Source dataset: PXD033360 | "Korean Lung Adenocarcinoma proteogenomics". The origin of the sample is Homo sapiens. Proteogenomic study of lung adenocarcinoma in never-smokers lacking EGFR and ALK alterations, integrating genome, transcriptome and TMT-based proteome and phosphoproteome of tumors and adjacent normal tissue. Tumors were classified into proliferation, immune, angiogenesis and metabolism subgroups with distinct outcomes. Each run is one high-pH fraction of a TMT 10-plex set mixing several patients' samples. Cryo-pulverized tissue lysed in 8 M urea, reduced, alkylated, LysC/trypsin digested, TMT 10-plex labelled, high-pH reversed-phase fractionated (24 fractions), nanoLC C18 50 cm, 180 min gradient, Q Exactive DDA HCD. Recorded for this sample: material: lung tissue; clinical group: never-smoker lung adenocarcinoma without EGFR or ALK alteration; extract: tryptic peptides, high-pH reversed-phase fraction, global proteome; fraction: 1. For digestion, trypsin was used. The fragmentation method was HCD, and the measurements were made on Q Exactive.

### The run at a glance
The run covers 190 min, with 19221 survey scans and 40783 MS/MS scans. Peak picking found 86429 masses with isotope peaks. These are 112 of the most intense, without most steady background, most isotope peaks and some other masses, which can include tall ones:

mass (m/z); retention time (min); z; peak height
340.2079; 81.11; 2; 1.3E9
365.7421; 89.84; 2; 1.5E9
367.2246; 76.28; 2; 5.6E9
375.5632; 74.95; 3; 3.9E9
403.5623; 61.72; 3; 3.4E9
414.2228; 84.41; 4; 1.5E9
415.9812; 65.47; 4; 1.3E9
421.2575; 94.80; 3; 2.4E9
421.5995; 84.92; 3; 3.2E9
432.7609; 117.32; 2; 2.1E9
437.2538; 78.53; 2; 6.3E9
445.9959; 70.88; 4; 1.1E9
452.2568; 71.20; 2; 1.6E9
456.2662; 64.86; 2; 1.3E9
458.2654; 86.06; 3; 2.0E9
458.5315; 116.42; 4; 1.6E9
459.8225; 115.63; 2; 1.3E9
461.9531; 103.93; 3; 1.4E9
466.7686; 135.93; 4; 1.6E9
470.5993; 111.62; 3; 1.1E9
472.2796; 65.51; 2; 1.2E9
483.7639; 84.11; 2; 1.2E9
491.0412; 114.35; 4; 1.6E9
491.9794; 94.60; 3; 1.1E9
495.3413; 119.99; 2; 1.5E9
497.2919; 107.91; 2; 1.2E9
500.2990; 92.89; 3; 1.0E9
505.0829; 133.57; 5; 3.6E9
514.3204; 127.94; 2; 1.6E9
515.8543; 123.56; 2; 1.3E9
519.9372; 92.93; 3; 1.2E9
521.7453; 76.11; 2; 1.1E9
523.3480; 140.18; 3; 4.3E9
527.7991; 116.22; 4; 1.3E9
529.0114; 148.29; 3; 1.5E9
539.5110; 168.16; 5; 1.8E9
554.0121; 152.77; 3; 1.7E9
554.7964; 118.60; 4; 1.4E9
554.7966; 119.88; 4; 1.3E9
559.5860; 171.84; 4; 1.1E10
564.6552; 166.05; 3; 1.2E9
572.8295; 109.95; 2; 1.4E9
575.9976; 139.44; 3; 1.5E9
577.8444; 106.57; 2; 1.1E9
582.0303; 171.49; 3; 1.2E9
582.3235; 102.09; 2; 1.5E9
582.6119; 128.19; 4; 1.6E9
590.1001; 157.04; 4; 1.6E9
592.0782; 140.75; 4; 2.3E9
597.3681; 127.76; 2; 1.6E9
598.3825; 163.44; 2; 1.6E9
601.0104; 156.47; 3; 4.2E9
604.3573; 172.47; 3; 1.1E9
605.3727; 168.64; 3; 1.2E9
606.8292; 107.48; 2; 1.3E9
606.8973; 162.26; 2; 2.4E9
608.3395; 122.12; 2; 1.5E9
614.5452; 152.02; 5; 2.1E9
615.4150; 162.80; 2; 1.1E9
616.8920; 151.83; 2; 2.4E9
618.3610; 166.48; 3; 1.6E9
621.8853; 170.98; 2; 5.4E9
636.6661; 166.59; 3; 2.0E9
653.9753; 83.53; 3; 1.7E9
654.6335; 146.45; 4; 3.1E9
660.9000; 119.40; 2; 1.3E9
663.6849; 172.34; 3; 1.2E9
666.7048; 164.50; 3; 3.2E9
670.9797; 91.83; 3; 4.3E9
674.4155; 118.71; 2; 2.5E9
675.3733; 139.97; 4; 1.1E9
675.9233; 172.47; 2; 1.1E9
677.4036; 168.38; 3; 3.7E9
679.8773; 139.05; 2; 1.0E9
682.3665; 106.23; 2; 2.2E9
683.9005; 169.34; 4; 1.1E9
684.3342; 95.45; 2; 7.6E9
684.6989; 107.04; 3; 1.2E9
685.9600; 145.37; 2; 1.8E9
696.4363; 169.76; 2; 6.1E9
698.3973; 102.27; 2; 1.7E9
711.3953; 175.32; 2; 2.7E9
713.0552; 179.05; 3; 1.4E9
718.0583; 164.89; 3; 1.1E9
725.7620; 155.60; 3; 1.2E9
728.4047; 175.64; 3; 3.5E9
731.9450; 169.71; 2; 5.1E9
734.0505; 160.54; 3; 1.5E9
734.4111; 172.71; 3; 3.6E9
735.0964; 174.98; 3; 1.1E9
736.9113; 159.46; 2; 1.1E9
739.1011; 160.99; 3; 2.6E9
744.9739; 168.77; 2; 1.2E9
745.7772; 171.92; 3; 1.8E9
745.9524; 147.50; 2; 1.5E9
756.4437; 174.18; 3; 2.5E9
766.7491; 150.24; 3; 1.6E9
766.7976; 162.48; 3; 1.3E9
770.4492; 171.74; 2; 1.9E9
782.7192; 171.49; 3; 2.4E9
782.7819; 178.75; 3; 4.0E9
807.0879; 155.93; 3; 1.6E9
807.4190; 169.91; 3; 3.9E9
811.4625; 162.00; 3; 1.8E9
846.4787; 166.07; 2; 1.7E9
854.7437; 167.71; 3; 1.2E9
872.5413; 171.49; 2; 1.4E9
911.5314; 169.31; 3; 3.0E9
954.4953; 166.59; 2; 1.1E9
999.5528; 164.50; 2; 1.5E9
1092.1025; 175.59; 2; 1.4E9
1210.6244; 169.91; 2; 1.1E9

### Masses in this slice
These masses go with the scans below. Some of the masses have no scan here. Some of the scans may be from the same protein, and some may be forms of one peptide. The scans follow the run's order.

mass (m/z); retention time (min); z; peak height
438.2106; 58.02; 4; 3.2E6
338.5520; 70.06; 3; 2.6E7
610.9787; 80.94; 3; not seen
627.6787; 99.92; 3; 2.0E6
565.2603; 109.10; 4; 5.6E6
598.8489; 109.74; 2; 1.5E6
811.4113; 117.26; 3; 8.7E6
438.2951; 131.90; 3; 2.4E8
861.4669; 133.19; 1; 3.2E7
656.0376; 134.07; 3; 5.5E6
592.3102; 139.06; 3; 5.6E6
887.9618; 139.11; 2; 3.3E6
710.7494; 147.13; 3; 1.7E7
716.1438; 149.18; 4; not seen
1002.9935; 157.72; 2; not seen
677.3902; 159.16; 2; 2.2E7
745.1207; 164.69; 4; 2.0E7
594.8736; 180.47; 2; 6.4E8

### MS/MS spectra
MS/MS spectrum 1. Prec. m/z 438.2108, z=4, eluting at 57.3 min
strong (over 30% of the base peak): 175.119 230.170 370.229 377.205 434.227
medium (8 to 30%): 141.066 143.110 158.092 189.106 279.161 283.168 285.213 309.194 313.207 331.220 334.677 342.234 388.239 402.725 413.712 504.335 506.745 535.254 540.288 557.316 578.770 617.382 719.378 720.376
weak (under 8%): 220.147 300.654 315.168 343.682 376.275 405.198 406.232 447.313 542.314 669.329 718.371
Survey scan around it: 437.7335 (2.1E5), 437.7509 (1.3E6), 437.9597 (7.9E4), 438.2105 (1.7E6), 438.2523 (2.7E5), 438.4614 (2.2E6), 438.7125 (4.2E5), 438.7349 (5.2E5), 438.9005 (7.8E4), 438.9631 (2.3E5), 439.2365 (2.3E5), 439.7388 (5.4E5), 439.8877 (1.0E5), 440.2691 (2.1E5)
Annotation: none made
Leading candidate: no confident match

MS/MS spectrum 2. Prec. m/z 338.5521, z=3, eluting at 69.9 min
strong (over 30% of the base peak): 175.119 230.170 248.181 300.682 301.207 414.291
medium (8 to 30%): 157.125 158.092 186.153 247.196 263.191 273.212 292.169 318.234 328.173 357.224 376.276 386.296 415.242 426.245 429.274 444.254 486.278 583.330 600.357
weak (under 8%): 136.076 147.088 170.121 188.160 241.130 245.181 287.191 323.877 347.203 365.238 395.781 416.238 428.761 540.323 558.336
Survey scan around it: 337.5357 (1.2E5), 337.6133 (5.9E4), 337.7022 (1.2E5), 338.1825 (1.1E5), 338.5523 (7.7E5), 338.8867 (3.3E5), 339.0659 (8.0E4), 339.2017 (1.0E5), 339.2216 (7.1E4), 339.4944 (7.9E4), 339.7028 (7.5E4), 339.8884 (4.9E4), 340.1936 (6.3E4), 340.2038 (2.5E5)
Annotation: 175.119 -> y1 +R, 600.357 -> y5, 300.682 -> y5^2+, 357.224 -> y6^2+ +I, 301.207 -> b1 +(tmt)-A, 414.291 -> b2 +I, 158.092 -> y1-NH3, 415.242 -> y3-NH3, 486.278 -> y4-NH3, 583.330 -> y5-NH3, 292.169 -> y5-NH3^2+, 273.212 -> a1, 386.296 -> a2, 426.245 -> PATR internal, 230.170 -> intact tag
Leading candidate: (tmt)-AIPATRR
Posterior probability: 0.95
Other possibilities: none close
Protein: Eukaryotic translation initiation factor 4E-binding protein 1 (EIF4EBP1, Q13541)

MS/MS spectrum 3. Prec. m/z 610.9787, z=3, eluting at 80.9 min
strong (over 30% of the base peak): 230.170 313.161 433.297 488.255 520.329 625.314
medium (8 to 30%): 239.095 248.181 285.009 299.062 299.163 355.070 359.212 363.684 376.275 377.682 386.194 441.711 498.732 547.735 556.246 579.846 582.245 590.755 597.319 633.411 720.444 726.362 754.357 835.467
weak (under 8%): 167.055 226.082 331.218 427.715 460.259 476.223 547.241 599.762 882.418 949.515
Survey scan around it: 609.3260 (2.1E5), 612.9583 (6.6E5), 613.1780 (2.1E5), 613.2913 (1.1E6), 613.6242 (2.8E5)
Annotation: 376.275 -> y1 +K(tmt), 433.297 -> y2 +G, 520.329 -> y3 +S, 633.411 -> y4 +I, 720.444 -> y5 +S, 835.467 -> y6 +D, 949.515 -> y7 +N, 359.212 -> b1 +(tmt)-E, 488.255 -> b2 +E, 625.314 -> b3 +H, 313.161 -> b3^2+, 754.357 -> b4 +E, 377.682 -> b4^2+, 882.418 -> b5 +Q, 441.711 -> b5^2+, 498.732 -> b6^2+ +N, 556.246 -> b7^2+ +D, 599.762 -> b8^2+ +S, 547.241 -> b7-H2O^2+, 547.735 -> b7-NH3^2+, 590.755 -> b8-H2O^2+, 331.218 -> a1, 460.259 -> a2, 597.319 -> a3, 726.362 -> a4, 230.170 -> intact tag
Leading candidate: (tmt)-EEHEQNDSISGK(tmt)
Posterior probability: 0.99
Other possibilities: none close
Protein: PHD finger protein 3 (PHF3, Q92576)

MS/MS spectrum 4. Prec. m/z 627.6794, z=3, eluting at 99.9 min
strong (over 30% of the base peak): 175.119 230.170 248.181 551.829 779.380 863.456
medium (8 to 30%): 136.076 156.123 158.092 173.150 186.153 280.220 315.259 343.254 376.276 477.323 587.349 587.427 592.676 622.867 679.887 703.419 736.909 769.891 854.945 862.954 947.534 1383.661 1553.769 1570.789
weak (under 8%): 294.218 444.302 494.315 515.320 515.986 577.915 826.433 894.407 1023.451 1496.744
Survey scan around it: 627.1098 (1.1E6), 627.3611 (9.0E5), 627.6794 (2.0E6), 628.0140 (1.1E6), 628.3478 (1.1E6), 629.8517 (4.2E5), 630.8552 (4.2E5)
Annotation: 175.119 -> y1 +R, 779.380 -> y7, 894.407 -> y8 +D, 1023.451 -> y9 +E, 769.891 -> y12^2+ +TGK(tmt), 343.254 -> b1 +(tmt)-I, 444.302 -> b2 +T, 494.315 -> b5^2+ +GK(tmt)E, 551.829 -> b6^2+ +D, 587.349 -> b7^2+ +A, 622.867 -> b8^2+ +A, 679.887 -> b9^2+ +N, 736.909 -> b10^2+ +N, 158.092 -> y1-NH3, 315.259 -> a1, 136.076 -> Imm-Y, 230.170 -> intact tag
Leading candidate: (tmt)-ITGK(tmt)EDAANNYAR
Posterior probability: 0.99
Other possibilities: none close
Protein: Tubulin alpha-1B chain (TUBA1B, P68363) (or a close relative)

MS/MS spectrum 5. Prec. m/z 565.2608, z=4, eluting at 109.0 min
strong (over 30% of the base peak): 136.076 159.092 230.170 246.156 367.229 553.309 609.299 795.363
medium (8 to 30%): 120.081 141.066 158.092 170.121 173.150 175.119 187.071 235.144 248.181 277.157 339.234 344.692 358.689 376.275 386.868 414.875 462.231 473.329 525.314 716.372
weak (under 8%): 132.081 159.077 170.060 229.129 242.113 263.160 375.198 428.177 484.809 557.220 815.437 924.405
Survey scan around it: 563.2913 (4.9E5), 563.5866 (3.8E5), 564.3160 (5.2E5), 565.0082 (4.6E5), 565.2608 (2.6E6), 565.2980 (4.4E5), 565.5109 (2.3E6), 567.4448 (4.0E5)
Annotation: 175.119 -> y1 +R, 246.156 -> y2 +A, 375.198 -> y3 +E, 462.231 -> y4 +S, 609.299 -> y5 +F, 795.363 -> y7 +GE, 924.405 -> y8 +E, 367.229 -> b1 +(tmt)-H, 553.309 -> b2 +W, 277.157 -> b2^2+, 716.372 -> b3 +Y, 358.689 -> b3^2+, 815.437 -> b4 +V, 158.092 -> y1-NH3, 229.129 -> y2-NH3, 339.234 -> a1, 525.314 -> a2, 159.077 -> GE-CO internal, 187.071 -> GE internal, 120.081 -> Imm-F, 136.076 -> Imm-Y, 159.092 -> Imm-W, 230.170 -> intact tag
Leading candidate: (tmt)-HWYVGEGM(ox)EEGEFSEAR
Posterior probability: 0.90
Other possibilities: none close
Protein: Tubulin alpha-1B chain (TUBA1B, P68363) (or a close relative)

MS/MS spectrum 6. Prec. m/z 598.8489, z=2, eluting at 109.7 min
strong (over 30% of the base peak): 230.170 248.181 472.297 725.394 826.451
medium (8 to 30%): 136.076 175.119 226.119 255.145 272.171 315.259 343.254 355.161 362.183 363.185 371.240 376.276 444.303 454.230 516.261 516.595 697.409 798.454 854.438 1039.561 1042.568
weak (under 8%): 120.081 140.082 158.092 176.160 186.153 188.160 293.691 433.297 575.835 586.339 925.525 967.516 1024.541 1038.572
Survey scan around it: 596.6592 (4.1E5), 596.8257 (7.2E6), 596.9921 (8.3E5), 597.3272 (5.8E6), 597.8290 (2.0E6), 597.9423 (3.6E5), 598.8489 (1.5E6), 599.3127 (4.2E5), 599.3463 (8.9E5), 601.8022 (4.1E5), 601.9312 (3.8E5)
Annotation: 175.119 -> y1 +R, 272.171 -> y2 +P, 371.240 -> y3 +V, 725.394 -> y6 +PQE, 854.438 -> y7 +E, 343.254 -> b1 +(tmt)-L, 472.297 -> b2 +E, 697.409 -> b4 +PQ, 826.451 -> b5 +E, 925.525 -> b6 +V, 158.092 -> y1-NH3, 255.145 -> y2-NH3, 315.259 -> a1, 444.303 -> a2, 798.454 -> a5, 226.119 -> PQ internal, 355.161 -> EPQ internal, 454.230 -> PQEV internal, 230.170 -> intact tag
Leading candidate: (tmt)-LEPQEVPR
Posterior probability: 0.90
Other possibilities: none close
Protein: NF-kappa-B inhibitor alpha (NFKBIA, P25963)

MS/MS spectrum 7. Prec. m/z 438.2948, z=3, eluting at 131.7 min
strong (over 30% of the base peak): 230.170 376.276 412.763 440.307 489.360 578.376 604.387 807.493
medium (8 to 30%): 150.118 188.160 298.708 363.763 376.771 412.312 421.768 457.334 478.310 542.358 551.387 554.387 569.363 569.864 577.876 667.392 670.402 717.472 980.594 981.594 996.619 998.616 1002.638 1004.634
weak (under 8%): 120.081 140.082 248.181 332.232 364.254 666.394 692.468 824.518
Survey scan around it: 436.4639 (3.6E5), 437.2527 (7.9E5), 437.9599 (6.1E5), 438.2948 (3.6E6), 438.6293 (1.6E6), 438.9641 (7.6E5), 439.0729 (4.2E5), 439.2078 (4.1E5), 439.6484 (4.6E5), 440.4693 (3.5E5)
Annotation: 376.276 -> y1 +K(tmt), 489.360 -> y2 +I, 604.387 -> y3 +D, 717.472 -> y4 +L, 440.307 -> b2 +(tmt)-PL, 298.708 -> b3^2+ +R, 824.518 -> b5 +LD, 412.763 -> b5^2+, 692.468 -> b4-NH3, 807.493 -> b5-NH3, 412.312 -> a2, 230.170 -> intact tag
Leading candidate: (tmt)-PLRLDIK(tmt)
Posterior probability: 0.99
Other possibilities: none close
Protein: Coatomer subunit beta' (COPB2, P35606)

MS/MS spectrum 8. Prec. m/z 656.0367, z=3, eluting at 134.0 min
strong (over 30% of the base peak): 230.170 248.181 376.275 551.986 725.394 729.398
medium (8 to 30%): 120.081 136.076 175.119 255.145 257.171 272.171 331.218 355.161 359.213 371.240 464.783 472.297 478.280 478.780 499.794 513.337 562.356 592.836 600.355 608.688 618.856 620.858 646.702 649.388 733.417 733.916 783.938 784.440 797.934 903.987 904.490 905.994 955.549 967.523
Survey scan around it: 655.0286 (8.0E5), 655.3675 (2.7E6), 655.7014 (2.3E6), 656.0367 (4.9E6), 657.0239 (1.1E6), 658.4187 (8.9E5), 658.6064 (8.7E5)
Annotation: 175.119 -> y1 +R, 272.171 -> y2 +P, 371.240 -> y3 +V, 725.394 -> y6 +PQE, 967.523 -> y8 +LE, 618.856 -> y10^2+ +IR, 359.213 -> b1 +(tmt)-E, 472.297 -> b2 +L, 600.355 -> b3 +Q, 729.398 -> b4 +E, 499.794 -> b6^2+ +IR, 620.858 -> b8^2+ +LE, 733.417 -> b10^2+ +PQ, 797.934 -> b11^2+ +E, 255.145 -> y2-NH3, 331.218 -> a1, 355.161 -> EPQ internal, 230.170 -> intact tag, 733.916 -> b10^2+ isotope
Leading candidate: (tmt)-ELQEIRLEPQEVPR as its M+1 isotope
Posterior probability: 0.99
Other possibilities: none close
Protein: NF-kappa-B inhibitor alpha (NFKBIA, P25963)

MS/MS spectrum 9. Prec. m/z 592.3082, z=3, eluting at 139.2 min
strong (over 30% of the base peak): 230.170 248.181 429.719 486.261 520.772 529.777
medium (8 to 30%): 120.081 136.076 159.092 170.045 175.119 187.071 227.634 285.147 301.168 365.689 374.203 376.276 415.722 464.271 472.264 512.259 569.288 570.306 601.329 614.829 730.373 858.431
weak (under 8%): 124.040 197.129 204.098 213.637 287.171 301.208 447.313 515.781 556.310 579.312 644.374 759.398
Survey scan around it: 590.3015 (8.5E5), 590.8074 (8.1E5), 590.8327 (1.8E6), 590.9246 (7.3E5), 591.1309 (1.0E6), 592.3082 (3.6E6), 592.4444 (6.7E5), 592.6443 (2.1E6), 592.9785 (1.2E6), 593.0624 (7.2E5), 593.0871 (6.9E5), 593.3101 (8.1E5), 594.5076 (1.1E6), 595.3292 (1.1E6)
Annotation: 204.098 -> y2 +NA, 301.208 -> b1 +(tmt)-A, 464.271 -> b2 +Y, 601.329 -> b3 +H, 301.168 -> b3^2+, 730.373 -> b4 +E, 365.689 -> b4^2+, 858.431 -> b5 +Q, 429.719 -> b5^2+, 486.261 -> b6^2+ +L, 529.777 -> b7^2+ +S, 579.312 -> b8^2+ +V, 614.829 -> b9^2+ +A, 187.071 -> y2-NH3, 520.772 -> b7-H2O^2+, 570.306 -> b8-H2O^2+, 136.076 -> Imm-Y, 230.170 -> intact tag
Leading candidate: (tmt)-AYHEQLSVAEITNA
Posterior probability: 0.99
Other possibilities: none close
Protein: Tubulin alpha-1B chain (TUBA1B, P68363) (or a close relative)

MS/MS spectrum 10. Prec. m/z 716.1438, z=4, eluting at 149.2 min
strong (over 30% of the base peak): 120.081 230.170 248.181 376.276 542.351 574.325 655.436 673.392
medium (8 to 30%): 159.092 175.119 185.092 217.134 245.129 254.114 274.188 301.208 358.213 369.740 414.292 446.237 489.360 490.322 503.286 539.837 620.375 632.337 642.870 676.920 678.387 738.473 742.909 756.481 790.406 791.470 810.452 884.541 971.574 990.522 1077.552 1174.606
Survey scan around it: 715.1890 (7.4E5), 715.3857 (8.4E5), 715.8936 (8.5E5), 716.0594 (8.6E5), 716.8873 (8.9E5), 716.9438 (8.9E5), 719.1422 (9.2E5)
Annotation: 376.276 -> y1 +K(tmt), 489.360 -> y2 +I, 503.286 -> b2 +(tmt)-C(cam)I, 574.325 -> b3 +A, 673.392 -> b4 +V, 810.452 -> b5 +H, 358.213 -> PFI internal, 120.081 -> Imm-F, 230.170 -> intact tag
Leading candidate: (tmt)-C(cam)IAVHPTQPFILTSSDDM(ox)LIK(tmt) as its M+1 isotope
Posterior probability: 0.70
Other possibilities: (tmt)-C(cam)IAVHPTQP(ox)FILTSSDDMLIK(tmt) as its M+1 isotope (0.05); (tmt)-C(cam)IAVHP(ox)TQPFILTSSDDMLIK(tmt) as its M+1 isotope (0.05); something else (0.20)
Protein: Coatomer subunit beta' (COPB2, P35606)

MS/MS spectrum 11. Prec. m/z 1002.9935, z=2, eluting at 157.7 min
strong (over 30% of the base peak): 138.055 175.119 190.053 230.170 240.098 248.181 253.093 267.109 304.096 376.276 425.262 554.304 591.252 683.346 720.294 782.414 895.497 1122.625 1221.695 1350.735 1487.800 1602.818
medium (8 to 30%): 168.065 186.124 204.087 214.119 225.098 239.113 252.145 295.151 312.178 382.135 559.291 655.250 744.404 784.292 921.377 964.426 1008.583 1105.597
Annotation: 175.119 -> y1 +R, 312.178 -> y2 +H, 425.262 -> y3 +I, 554.304 -> y4 +E, 683.346 -> y5 +E, 782.414 -> y6 +V, 895.497 -> y7 +L, 1008.583 -> y8 +L, 1122.625 -> y9 +N, 1221.695 -> y10 +V, 1350.735 -> y11 +E, 1487.800 -> y12 +H, 744.404 -> y12^2+, 1602.818 -> y13 +D, 190.053 -> b1 +(ac)-M(ox), 304.096 -> b2 +N, 655.250 -> b5 +VDH, 784.292 -> b6 +E, 295.151 -> y2-NH3, 1105.597 -> y9-NH3, 240.098 -> b2-CH4SO, 591.252 -> b5-CH4SO, 720.294 -> b6-CH4SO, 186.124 -> NV-CO internal, 214.119 -> NV internal, 225.098 -> DH-CO internal, 239.113 -> HE-CO internal, 253.093 -> DH internal, 267.109 -> HE internal, 382.135 -> DHE internal
Leading candidate: (ac)-M(ox)NVDHEVNLLVEEIHR
Posterior probability: 0.99
Other possibilities: none close
Protein: Costars family protein ABRACL (ABRACL, Q9P1F3)

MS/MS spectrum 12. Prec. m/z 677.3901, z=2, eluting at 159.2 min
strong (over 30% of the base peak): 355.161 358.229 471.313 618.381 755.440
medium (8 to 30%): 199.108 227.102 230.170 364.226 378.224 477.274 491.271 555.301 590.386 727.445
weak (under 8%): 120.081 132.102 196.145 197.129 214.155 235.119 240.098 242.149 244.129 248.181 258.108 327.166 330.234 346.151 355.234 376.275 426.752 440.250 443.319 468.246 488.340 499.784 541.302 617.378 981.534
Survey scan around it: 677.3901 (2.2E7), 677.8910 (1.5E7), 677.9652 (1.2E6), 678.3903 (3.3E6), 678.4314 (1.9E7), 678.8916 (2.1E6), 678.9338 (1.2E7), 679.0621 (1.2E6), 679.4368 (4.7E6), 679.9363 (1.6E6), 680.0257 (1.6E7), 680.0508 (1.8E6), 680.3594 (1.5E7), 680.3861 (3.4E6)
Annotation: 132.102 -> y1 +I, 358.229 -> b1 +(tmt)-Q, 471.313 -> b2 +L, 618.381 -> b3 +F, 755.440 -> b4 +H, 378.224 -> b4^2+, 426.752 -> b5^2+ +P, 981.534 -> b6 +E, 491.271 -> b6^2+, 555.301 -> b7^2+ +Q, 355.234 -> y3-H2O, 330.234 -> a1, 443.319 -> a2, 590.386 -> a3, 727.445 -> a4, 199.108 -> PE-CO internal, 214.155 -> QL-CO internal, 227.102 -> PE internal, 235.119 -> HP internal, 240.098 -> EQ-H2O internal, 242.149 -> QL internal, 258.108 -> EQ internal, 355.161 -> PEQ internal, 468.246 -> PEQL internal, 120.081 -> Imm-F, 230.170 -> intact tag
Leading candidate: (tmt)-QLFHPEQLI
Posterior probability: 0.80
Other possibilities: (tmt)-QIFHPEQLI (0.20)
Protein: Tubulin alpha-1B chain (TUBA1B, P68363) (or a close relative)

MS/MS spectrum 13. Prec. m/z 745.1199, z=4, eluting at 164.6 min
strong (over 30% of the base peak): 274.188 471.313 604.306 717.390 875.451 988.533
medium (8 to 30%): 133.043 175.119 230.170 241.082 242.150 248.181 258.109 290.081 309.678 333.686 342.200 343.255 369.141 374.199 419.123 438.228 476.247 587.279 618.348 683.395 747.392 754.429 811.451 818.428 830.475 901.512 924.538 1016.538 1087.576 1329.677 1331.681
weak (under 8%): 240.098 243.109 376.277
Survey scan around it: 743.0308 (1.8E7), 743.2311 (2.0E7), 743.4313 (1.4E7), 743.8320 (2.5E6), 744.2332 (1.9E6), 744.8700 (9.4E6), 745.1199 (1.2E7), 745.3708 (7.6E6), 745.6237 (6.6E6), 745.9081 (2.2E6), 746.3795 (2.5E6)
Annotation: none made
Leading candidate: none found

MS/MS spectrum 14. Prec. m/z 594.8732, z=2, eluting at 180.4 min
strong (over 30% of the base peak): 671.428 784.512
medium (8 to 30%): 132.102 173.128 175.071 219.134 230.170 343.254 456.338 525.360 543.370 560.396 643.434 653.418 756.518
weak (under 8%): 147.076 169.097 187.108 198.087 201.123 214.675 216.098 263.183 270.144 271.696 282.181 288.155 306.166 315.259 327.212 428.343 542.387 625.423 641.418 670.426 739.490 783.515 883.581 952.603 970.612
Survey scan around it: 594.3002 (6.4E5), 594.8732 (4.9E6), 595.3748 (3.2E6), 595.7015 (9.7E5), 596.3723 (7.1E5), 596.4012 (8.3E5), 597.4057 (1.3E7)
Annotation: 132.102 -> y1 +I, 219.134 -> y2 +S, 306.166 -> y3 +S, 343.254 -> b1 +(tmt)-L, 456.338 -> b2 +I, 543.370 -> b3 +S, 671.428 -> b4 +Q, 784.512 -> b5 +I, 883.581 -> b6 +V, 970.612 -> b7 +S, 201.123 -> y2-H2O, 288.155 -> y3-H2O, 525.360 -> b3-H2O, 653.418 -> b4-H2O, 952.603 -> b7-H2O, 315.259 -> a1, 428.343 -> a2, 643.434 -> a4, 756.518 -> a5, 147.076 -> SS-CO internal, 169.097 -> VS-H2O internal, 175.071 -> SS internal, 187.108 -> VS internal, 198.087 -> SQ-H2O internal, 216.098 -> SQ internal, 230.170 -> intact tag
Leading candidate: (tmt)-LISQIVSSI
Posterior probability: 0.99
Other possibilities: none close
Protein: Tubulin alpha-1B chain (TUBA1B, P68363) (or a close relative)

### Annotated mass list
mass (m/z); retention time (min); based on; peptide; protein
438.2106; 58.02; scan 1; no label; -
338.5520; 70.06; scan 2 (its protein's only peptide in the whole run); (tmt)-AIPATRR; EIF4EBP1 (rests on one peptide)
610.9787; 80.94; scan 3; (tmt)-EEHEQNDSISGK(tmt); PHF3
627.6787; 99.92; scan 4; (tmt)-ITGK(tmt)EDAANNYAR; TUBA1B (or a close relative)
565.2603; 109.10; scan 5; (tmt)-HWYVGEGM(ox)EEGEFSEAR; TUBA1B (or a close relative)
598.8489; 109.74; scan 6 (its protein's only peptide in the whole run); (tmt)-LEPQEVPR; NFKBIA (rests on one peptide)
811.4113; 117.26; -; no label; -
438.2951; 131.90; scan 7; (tmt)-PLRLDIK(tmt); COPB2
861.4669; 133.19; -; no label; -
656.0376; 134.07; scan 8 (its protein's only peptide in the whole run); (tmt)-ELQEIRLEPQEVPR as its M+1 isotope; NFKBIA (rests on one peptide)
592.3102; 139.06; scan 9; (tmt)-AYHEQLSVAEITNA; TUBA1B (or a close relative)
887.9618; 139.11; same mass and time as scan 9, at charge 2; (tmt)-AYHEQLSVAEITNA; TUBA1B (or a close relative)
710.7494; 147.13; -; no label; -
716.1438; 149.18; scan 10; (tmt)-C(cam)IAVHPTQPFILTSSDDM(ox)LIK(tmt) as its M+1 isotope (site uncertain); COPB2
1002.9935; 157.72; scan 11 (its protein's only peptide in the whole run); (ac)-M(ox)NVDHEVNLLVEEIHR; ABRACL (rests on one peptide)
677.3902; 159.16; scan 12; (tmt)-QLFHPEQLI (I or L uncertain); TUBA1B (or a close relative)
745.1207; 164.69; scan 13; no label; -
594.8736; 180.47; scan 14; (tmt)-LISQIVSSI; TUBA1B (or a close relative)

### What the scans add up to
- Scans 4, 5, 9, 12 and 14: 5 peptides of Tubulin alpha-1B chain (TUBA1B, P68363). These scans cover residues 85-105, 230-238, 281-294 and 406-422 of its 451 residues. Each could also come from a close relative.
- Scans 6 and 8: 2 peptides of NF-kappa-B inhibitor alpha (NFKBIA, P25963). These scans cover residues 48-61 of its 317 residues.
- Scans 7 and 10: 2 peptides of Coatomer subunit beta' (COPB2, P35606). These scans cover residues 2-8 and 104-124 of its 906 residues.